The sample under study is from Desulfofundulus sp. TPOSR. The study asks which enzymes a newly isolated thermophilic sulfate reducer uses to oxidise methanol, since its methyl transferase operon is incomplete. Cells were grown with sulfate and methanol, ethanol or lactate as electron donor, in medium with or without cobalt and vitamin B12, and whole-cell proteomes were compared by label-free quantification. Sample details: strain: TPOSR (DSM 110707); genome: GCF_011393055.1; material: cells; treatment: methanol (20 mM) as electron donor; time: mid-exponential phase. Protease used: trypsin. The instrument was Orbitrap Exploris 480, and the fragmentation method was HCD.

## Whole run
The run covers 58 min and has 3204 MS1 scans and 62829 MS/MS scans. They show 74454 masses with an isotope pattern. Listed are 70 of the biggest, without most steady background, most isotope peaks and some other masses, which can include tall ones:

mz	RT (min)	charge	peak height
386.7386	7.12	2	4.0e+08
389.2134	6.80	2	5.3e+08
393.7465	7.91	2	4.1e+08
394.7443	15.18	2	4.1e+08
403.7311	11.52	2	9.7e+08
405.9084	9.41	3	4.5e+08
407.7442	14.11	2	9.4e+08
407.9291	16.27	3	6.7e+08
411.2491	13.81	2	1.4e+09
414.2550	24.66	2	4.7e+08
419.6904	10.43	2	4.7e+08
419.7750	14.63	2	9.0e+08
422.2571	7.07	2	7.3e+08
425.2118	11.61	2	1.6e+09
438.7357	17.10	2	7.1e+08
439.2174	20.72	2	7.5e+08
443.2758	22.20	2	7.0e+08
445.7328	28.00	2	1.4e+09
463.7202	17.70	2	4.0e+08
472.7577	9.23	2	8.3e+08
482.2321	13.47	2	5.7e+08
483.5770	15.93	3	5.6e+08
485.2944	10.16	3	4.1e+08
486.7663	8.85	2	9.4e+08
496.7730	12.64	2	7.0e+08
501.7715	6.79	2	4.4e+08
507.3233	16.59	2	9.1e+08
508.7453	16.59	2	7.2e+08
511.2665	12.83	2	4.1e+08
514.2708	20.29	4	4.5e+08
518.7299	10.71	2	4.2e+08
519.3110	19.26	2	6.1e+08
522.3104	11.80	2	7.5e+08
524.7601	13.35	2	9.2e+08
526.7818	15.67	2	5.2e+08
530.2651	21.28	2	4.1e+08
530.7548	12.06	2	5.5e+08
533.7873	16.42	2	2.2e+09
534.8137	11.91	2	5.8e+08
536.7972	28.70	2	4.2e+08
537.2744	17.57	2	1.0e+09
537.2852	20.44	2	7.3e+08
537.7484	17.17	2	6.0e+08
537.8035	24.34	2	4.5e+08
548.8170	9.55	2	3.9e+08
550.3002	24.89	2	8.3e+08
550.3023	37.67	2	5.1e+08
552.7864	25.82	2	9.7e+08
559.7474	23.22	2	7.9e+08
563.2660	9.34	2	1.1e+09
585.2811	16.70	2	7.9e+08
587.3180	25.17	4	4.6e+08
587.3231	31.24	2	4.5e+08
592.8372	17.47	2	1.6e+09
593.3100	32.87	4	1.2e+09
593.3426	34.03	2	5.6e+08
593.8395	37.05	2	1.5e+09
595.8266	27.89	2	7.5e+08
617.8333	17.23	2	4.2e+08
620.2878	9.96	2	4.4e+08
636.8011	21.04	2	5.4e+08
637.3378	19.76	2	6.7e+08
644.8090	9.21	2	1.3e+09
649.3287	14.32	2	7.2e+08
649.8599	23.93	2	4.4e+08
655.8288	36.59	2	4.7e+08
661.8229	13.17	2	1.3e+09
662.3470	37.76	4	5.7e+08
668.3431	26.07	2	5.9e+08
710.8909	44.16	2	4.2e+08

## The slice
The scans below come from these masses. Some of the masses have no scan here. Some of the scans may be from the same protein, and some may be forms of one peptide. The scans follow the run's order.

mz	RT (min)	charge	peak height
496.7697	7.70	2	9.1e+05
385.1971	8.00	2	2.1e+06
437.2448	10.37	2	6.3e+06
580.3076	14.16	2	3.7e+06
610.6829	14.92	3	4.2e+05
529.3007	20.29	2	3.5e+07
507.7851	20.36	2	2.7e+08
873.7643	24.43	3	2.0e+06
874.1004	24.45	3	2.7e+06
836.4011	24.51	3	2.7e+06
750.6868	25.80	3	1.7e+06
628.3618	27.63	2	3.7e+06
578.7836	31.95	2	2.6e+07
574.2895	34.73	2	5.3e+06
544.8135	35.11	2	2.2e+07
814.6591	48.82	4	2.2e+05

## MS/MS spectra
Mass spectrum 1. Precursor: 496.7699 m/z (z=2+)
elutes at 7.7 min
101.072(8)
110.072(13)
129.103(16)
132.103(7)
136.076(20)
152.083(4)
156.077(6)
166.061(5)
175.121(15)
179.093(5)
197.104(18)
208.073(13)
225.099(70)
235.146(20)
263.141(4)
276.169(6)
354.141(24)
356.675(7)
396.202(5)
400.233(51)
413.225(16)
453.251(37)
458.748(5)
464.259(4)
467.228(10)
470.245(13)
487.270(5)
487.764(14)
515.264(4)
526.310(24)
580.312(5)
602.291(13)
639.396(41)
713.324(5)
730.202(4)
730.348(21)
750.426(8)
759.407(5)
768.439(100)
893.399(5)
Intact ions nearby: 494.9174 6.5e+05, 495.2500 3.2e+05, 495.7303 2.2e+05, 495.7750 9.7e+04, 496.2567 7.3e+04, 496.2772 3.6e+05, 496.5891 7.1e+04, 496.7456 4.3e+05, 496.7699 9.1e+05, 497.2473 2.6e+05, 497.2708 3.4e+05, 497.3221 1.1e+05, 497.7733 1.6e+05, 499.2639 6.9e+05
Suggested sequence: SHELLHTR
Match confidence: almost certain
Protein: a variant or close relative of NAD(P)-dependent iron-only hydrogenase catalytic subunit (SAMN02745219_01250, A0A1M6EME0, Desulfofundulus thermosubterraneus)
Labelled peaks:
110.072,Imm-H
175.121,y1
197.104,a2
225.099,b2
276.169,y2
354.141,b3
396.202,y3-NH3
413.225,y3
453.251,y7++
467.228,b4
487.764,precursor-H2O++
526.310,y4
580.312,b5
639.396,y5
750.426,y6-H2O
768.439,y6

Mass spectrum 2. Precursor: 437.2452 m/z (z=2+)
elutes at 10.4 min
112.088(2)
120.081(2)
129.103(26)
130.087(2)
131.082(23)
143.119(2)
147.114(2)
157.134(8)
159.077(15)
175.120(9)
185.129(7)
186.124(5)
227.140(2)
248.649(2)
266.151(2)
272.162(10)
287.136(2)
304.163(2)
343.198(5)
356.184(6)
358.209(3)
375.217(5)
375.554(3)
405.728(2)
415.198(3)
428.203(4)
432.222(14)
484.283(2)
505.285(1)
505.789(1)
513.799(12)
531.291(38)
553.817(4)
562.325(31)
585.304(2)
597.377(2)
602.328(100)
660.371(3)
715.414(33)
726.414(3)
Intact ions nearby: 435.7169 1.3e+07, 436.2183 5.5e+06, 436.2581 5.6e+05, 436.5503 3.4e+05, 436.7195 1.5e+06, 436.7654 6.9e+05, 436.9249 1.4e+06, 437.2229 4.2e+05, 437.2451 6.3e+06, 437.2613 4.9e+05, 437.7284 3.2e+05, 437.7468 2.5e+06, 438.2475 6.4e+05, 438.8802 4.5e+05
Suggested sequence: SAIAVQER
Match confidence: almost certain
Protein: NAD(P)-dependent iron-only hydrogenase catalytic subunit (SAMN02745219_01250, A0A1M6EME0, Desulfofundulus thermosubterraneus)
Labelled peaks:
112.088,Imm-R-NH3
131.082,a2
157.134,int AI-CO
159.077,b2
175.120,y1
185.129,int AI
266.151,y4++
272.162,b3
287.136,y2-NH3
304.163,y2
343.198,b4
358.209,y6++
415.198,y3-NH3
432.222,y3
531.291,y4
585.304,y5-NH3
602.328,y5
715.414,y6

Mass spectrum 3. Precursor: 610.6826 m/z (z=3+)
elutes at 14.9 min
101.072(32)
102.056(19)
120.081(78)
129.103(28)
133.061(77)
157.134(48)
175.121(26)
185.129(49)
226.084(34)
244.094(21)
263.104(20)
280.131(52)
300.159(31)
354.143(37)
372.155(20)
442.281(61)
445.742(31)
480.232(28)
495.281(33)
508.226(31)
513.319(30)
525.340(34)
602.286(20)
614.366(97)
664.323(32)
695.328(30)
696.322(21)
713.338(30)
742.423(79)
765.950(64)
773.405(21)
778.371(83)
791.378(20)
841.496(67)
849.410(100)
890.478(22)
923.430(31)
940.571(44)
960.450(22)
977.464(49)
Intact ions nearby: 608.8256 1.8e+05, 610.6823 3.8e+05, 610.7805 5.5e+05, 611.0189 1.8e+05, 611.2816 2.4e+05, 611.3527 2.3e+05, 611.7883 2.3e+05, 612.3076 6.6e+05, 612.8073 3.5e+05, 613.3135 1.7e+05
Suggested sequence: LADPEKHVVVQTAPAVR
Match confidence: almost certain
Protein: NAD(P)-dependent iron-only hydrogenase catalytic subunit (SAMN02745219_01250, A0A1M6EME0, Desulfofundulus thermosubterraneus)
Labelled peaks:
101.072,Imm-Q
102.056,Imm-E
157.134,a2
175.121,y1
185.129,b2
300.159,b3
442.281,y4
445.742,b8++
495.281,b9++
513.319,y5
614.366,y6
742.423,y7
765.950,y14++
773.405,b7-H2O
841.496,y8
890.478,b8
940.571,y9

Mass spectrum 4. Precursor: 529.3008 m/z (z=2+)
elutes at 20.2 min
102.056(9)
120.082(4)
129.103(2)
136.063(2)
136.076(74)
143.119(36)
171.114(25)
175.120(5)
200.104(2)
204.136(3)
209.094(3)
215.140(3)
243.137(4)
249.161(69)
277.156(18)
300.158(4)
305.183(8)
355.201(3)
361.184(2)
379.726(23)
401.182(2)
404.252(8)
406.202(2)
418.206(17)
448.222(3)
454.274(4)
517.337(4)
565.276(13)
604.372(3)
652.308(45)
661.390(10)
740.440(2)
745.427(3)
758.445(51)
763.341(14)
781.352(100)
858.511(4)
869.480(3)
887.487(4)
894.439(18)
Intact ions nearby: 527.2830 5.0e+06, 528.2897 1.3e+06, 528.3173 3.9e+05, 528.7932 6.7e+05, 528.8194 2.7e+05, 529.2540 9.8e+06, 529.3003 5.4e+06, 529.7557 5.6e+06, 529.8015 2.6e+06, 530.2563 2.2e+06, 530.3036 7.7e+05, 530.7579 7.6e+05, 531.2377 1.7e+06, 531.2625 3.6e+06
Suggested sequence: GLEPGSIVTGK
Match confidence: almost certain
Protein: NAD(P)-dependent iron-only hydrogenase catalytic subunit (SAMN02745219_01250, A0A1M6EME0, Desulfofundulus thermosubterraneus)
Labelled peaks:
102.056,Imm-E
129.103,y1-H2O
143.119,a2
171.114,b2
204.136,y2
300.158,b3
305.183,y3
355.201,int PGSI
379.726,y8++
404.252,y4
517.337,y5
604.372,y6
661.390,y7
740.440,y8-H2O
758.445,y8
869.480,y9-H2O
887.487,y9

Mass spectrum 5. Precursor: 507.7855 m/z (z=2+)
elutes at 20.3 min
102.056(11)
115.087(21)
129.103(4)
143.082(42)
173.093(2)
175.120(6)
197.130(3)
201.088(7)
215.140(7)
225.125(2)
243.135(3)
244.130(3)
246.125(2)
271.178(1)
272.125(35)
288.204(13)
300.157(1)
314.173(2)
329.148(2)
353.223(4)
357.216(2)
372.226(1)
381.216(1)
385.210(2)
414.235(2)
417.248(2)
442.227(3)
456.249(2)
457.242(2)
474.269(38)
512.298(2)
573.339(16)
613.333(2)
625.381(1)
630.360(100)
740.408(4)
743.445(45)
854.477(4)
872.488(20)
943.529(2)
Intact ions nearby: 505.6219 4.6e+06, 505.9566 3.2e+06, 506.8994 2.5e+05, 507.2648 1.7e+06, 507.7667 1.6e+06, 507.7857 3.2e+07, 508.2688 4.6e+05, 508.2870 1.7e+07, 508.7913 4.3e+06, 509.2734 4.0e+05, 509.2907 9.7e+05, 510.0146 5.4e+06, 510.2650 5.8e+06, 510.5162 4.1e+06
Suggested sequence: AAELGVGEIR
Match confidence: almost certain
Protein: NAD(P)-dependent iron-only hydrogenase catalytic subunit (SAMN02745219_01250, A0A1M6EME0, Desulfofundulus thermosubterraneus)
Labelled peaks:
102.056,Imm-E
115.087,a2
143.082,b2
173.093,int AE-CO
175.120,y1
201.088,int AE
215.140,int EL-CO
225.125,int EL-H2O
243.135,int EL
244.130,a3
271.178,y2-NH3
272.125,b3
288.204,y2
300.157,int ELG
314.173,int AEL
357.216,a4
372.226,y7++
385.210,b4
414.235,a5
417.248,y3
442.227,b5
457.242,y4-NH3
474.269,y4
573.339,y5
613.333,y6-NH3
630.360,y6
743.445,y7
854.477,y8-H2O
872.488,y8
943.529,y9

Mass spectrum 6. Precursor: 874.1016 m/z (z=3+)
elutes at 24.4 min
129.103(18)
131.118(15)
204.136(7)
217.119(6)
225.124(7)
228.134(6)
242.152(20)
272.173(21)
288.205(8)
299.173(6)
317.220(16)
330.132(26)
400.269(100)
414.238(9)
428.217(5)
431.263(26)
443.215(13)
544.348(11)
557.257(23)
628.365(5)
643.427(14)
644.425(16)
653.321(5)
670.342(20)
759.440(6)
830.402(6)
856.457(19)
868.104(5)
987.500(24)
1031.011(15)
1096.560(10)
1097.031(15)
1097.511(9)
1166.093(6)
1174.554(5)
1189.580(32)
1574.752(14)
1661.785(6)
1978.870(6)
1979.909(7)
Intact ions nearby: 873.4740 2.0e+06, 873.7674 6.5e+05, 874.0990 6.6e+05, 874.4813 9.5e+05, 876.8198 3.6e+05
Suggested sequence: LQGEMSPYEVDDSSPSIIRDPRK at M+1
Match confidence: highly likely
Protein: NAD(P)-dependent iron-only hydrogenase catalytic subunit (SAMN02745219_01250, A0A1M6EME0, Desulfofundulus thermosubterraneus)
Labelled peaks:
129.103,y1-H2O
225.124,b2-NH3
242.152,b2
299.173,b3
330.132,int VDD
400.269,y3
428.217,b4
628.365,y11++
987.500,y17++
1031.011,y18++
1189.580,y21++

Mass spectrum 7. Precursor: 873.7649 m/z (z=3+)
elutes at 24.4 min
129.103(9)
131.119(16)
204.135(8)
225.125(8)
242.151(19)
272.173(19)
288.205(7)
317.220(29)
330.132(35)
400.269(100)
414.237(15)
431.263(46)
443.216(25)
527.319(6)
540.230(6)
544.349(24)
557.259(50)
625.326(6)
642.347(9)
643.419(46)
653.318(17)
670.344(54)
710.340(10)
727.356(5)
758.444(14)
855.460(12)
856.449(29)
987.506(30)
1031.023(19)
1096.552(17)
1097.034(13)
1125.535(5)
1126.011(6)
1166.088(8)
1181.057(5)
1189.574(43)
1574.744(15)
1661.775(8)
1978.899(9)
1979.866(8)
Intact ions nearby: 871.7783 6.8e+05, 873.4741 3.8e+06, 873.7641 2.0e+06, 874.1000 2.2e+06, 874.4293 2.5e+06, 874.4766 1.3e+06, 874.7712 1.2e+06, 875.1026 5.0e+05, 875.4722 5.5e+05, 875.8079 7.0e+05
Suggested sequence: LQGEMSPYEVDDSSPSIIRDPRK
Match confidence: about even
Protein: NAD(P)-dependent iron-only hydrogenase catalytic subunit (SAMN02745219_01250, A0A1M6EME0, Desulfofundulus thermosubterraneus), if the peptide is right
Labelled peaks:
129.103,y1-H2O
225.125,b2-NH3
242.151,b2
330.132,int VDD
400.269,y3
987.506,y17++
1031.023,y18++
1096.552,y19++
1181.057,y21-NH3++
1189.574,y21++

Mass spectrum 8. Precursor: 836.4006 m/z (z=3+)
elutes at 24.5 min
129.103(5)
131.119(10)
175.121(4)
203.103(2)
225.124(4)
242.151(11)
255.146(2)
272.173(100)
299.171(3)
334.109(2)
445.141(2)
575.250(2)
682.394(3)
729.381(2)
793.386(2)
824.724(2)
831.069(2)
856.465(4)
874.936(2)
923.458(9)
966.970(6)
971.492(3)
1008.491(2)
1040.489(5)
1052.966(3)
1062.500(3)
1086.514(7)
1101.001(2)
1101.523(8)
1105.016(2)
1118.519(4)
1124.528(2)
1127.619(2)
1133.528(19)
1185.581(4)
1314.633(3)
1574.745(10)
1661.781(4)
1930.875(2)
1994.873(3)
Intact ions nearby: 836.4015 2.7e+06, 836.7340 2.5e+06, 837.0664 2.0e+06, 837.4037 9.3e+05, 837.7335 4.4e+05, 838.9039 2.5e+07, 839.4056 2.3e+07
Suggested sequence: LQGEM[Oxidation]SPYEVDDSSPSIIRDPR
Match confidence: highly likely
Protein: NAD(P)-dependent iron-only hydrogenase catalytic subunit (SAMN02745219_01250, A0A1M6EME0, Desulfofundulus thermosubterraneus)
Labelled peaks:
175.121,y1
225.124,b2-NH3
242.151,b2
255.146,y2-NH3
272.173,y2
299.171,b3
334.109,int GEM[Oxidation]
575.250,b5
682.394,int PSIIRD
793.386,y14++
874.936,y15++
923.458,y16++
966.970,y17++
1008.491,y18-CH4SO++
1040.489,y18++
1086.514,b10-CH4SO
1101.523,y20-CH4SO++
1105.016,y19++
1118.519,b20++
1124.528,y20-H2O++
1127.619,y10
1133.528,y20++

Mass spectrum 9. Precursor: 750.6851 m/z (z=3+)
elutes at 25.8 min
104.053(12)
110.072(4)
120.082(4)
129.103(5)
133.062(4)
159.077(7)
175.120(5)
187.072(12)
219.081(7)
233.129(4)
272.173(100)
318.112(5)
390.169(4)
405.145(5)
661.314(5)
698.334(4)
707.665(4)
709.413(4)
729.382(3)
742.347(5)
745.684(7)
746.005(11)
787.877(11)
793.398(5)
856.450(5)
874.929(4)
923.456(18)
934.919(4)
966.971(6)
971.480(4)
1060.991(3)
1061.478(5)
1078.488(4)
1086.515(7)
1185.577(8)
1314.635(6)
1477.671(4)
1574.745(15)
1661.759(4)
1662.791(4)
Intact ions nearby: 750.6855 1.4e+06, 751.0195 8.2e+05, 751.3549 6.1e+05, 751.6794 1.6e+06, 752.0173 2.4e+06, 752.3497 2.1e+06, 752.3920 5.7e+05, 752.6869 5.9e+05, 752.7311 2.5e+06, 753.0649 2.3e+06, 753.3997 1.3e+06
Compared with scan 8, the neutral mass is about 257.15 Da lighter. Recurring here: scan 8's y1, y2, y14++, y15++, y16++ and y17++. Shifted by that mass: scan 8's b5 to 318.112 (b3 here).
Suggested sequence: GEMSPYEVDDSSPSIIRDPR
Match confidence: highly likely
Protein: NAD(P)-dependent iron-only hydrogenase catalytic subunit (SAMN02745219_01250, A0A1M6EME0, Desulfofundulus thermosubterraneus)
Labelled peaks:
104.053,Imm-M
159.077,a2
175.120,y1
187.072,b2
219.081,int MS
272.173,y2
318.112,b3
390.169,int PYE
405.145,b4
793.398,y14++
874.929,y15++
923.456,y16++
966.971,y17++

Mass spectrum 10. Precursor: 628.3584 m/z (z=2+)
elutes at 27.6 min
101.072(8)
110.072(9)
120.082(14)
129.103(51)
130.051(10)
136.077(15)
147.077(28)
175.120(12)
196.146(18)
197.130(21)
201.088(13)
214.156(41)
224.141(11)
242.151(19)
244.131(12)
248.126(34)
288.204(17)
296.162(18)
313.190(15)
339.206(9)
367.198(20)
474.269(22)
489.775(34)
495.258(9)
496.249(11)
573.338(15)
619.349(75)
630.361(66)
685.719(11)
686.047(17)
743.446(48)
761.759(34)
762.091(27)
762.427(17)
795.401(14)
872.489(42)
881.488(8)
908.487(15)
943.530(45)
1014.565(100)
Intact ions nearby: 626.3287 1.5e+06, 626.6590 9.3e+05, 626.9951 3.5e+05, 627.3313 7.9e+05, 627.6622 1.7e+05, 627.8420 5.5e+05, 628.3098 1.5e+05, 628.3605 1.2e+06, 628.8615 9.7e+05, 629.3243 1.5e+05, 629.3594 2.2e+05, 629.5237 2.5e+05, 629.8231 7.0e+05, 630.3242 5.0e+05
Relative to scan 5, the neutral mass is about 241.15 Da heavier. Recurring here: scan 5's y1, y2, y4, y5, y6, y7, y8 and y9.
Suggested sequence: QLAAELGVGEIR
Match confidence: almost certain
Protein: NAD(P)-dependent iron-only hydrogenase catalytic subunit (SAMN02745219_01250, A0A1M6EME0, Desulfofundulus thermosubterraneus)
Labelled peaks:
101.072,a1
175.120,y1
201.088,int AE
214.156,a2
224.141,b2-H2O
242.151,b2
288.204,y2
296.162,b3-NH3
313.190,b3
367.198,b4-NH3
474.269,y4
495.258,b5-H2O
573.338,y5
619.349,precursor-H2O++
630.361,y6
743.446,y7
872.489,y8
943.530,y9
1014.565,y10

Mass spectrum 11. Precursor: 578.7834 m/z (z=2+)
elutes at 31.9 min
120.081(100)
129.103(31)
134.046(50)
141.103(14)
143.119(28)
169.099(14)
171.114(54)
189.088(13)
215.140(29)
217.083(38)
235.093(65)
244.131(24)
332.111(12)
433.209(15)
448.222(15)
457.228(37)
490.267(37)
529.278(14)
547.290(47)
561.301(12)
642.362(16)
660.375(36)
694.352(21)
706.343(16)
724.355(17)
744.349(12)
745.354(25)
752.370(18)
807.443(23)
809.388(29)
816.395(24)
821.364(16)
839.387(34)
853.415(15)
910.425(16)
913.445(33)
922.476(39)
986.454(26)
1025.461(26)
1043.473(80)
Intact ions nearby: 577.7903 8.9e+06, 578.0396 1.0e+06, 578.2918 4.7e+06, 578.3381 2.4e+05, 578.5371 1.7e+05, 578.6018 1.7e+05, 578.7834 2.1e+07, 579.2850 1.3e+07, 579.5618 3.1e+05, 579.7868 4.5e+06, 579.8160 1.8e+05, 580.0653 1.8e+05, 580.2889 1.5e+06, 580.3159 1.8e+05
Suggested sequence: LGFDKVFDTD
Match confidence: almost certain
Protein: NAD(P)-dependent iron-only hydrogenase catalytic subunit (SAMN02745219_01250, A0A1M6EME0, Desulfofundulus thermosubterraneus)
Labelled peaks:
120.081,Imm-F
134.046,y1
143.119,a2
171.114,b2
217.083,y2-H2O
235.093,y2
244.131,int DK
332.111,y3-H2O
433.209,b4
448.222,int GFDK
490.267,int FDKV
561.301,b5
642.362,b6-H2O
660.375,b6
706.343,y6-H2O
724.355,y6
807.443,b7
821.364,y7-H2O
839.387,y7
922.476,b8
986.454,y8
1025.461,y9-H2O
1043.473,y9

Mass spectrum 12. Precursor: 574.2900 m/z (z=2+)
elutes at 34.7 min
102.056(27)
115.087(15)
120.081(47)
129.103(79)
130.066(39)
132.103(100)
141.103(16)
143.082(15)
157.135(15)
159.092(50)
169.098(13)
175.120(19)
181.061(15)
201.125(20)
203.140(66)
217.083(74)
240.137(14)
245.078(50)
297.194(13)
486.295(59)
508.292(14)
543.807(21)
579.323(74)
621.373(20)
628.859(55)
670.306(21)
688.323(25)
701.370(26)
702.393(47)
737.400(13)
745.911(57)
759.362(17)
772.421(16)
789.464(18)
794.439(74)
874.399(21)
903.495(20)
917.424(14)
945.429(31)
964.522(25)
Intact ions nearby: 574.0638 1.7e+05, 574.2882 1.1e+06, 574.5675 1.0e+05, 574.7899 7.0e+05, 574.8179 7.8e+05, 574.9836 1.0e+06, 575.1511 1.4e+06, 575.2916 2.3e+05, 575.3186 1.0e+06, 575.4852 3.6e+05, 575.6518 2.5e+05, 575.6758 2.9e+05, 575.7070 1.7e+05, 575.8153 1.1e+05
Suggested sequence: DETDKVWAAL
Match confidence: almost certain
Protein: NAD(P)-dependent iron-only hydrogenase catalytic subunit (SAMN02745219_01250, A0A1M6EME0, Desulfofundulus thermosubterraneus)
Labelled peaks:
102.056,Imm-E
132.103,y1
159.092,Imm-W
203.140,y2
217.083,a2
245.078,b2
670.306,b6-H2O
688.323,b6
874.399,b7
903.495,y8
945.429,b8

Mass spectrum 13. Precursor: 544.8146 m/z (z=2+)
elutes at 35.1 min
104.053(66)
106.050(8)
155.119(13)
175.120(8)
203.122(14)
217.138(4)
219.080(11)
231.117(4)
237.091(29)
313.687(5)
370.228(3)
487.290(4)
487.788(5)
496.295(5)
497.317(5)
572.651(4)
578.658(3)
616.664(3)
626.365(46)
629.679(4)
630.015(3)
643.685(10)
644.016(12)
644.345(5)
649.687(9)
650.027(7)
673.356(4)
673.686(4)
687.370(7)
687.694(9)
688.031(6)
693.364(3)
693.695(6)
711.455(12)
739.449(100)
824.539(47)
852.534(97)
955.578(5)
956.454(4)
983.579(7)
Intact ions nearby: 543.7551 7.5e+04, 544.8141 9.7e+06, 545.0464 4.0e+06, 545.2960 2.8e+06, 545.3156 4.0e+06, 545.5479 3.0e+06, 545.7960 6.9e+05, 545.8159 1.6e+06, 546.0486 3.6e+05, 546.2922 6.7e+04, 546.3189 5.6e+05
Suggested sequence: RLNLELLMS
Match confidence: almost certain
Protein: NAD(P)-dependent iron-only hydrogenase catalytic subunit (SAMN02745219_01250, A0A1M6EME0, Desulfofundulus thermosubterraneus)
Labelled peaks:
104.053,Imm-M
106.050,y1
219.080,y2-H2O
237.091,y2
313.687,b5++
370.228,b6++
497.317,b4
626.365,b5
711.455,a6
739.449,b6
824.539,a7
852.534,b7
955.578,a8
983.579,b8

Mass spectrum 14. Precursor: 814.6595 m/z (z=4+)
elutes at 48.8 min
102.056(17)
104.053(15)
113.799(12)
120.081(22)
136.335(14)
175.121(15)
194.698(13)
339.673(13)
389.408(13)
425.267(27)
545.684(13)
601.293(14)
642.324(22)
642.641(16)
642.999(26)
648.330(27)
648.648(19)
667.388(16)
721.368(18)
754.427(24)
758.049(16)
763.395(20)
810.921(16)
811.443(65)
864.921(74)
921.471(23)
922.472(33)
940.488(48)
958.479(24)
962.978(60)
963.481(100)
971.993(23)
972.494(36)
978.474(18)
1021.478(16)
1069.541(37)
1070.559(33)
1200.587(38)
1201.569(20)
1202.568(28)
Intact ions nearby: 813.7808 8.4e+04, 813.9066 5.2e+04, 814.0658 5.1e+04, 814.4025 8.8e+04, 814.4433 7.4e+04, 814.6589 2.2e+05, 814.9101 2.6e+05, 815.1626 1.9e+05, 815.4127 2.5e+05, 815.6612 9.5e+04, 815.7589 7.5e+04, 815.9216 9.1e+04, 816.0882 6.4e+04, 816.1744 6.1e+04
Suggested sequence: RLGFDKVFDTDFTADLTIMEEGSELIHR
Match confidence: highly likely
Protein: NAD(P)-dependent iron-only hydrogenase catalytic subunit (SAMN02745219_01250, A0A1M6EME0, Desulfofundulus thermosubterraneus)
Labelled peaks:
102.056,Imm-E
104.053,Imm-M
120.081,Imm-F
175.121,y1
425.267,y3
648.330,b17+++
667.388,y5
721.368,b12++
754.427,y6
811.443,y7
864.921,b15++
921.471,b16++
922.472,y8-H2O
940.488,y8
962.978,b17-H2O++
963.481,b17-NH3++
971.993,b17++
972.494,y17-H2O++
1069.541,y9
1200.587,y10

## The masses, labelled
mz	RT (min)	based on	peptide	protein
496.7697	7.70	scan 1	SHELLHTR	a variant or close relative of NAD(P)-dependent iron-only hydrogenase catalytic subunit (A0A1M6EME0)
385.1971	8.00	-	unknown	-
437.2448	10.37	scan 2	SAIAVQER	NAD(P)-dependent iron-only hydrogenase catalytic subunit (A0A1M6EME0)
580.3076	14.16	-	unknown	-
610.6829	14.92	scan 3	LADPEKHVVVQTAPAVR	NAD(P)-dependent iron-only hydrogenase catalytic subunit (A0A1M6EME0)
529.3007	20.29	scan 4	GLEPGSIVTGK	NAD(P)-dependent iron-only hydrogenase catalytic subunit (A0A1M6EME0)
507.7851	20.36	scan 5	AAELGVGEIR	NAD(P)-dependent iron-only hydrogenase catalytic subunit (A0A1M6EME0)
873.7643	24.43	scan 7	LQGEMSPYEVDDSSPSIIRDPRK (uncertain)	NAD(P)-dependent iron-only hydrogenase catalytic subunit (A0A1M6EME0), if the peptide is right
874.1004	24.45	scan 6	LQGEMSPYEVDDSSPSIIRDPRK at M+1	NAD(P)-dependent iron-only hydrogenase catalytic subunit (A0A1M6EME0)
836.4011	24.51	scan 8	LQGEM[Oxidation]SPYEVDDSSPSIIRDPR	NAD(P)-dependent iron-only hydrogenase catalytic subunit (A0A1M6EME0)
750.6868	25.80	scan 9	GEMSPYEVDDSSPSIIRDPR	NAD(P)-dependent iron-only hydrogenase catalytic subunit (A0A1M6EME0)
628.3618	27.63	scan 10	QLAAELGVGEIR	NAD(P)-dependent iron-only hydrogenase catalytic subunit (A0A1M6EME0)
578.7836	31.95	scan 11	LGFDKVFDTD	NAD(P)-dependent iron-only hydrogenase catalytic subunit (A0A1M6EME0)
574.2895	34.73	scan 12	DETDKVWAAL	NAD(P)-dependent iron-only hydrogenase catalytic subunit (A0A1M6EME0)
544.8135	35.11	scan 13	RLNLELLMS	NAD(P)-dependent iron-only hydrogenase catalytic subunit (A0A1M6EME0)
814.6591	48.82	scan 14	RLGFDKVFDTDFTADLTIMEEGSELIHR	NAD(P)-dependent iron-only hydrogenase catalytic subunit (A0A1M6EME0)

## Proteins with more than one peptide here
- Scans 1, 2, 3, 4, 5, 6, 8, 9, 10, 11, 12, 13 and 14: 13 peptides of NAD(P)-dependent iron-only hydrogenase catalytic subunit (SAMN02745219_01250, A0A1M6EME0, Desulfofundulus thermosubterraneus) or of its close relatives. Scan 7 may belong here too.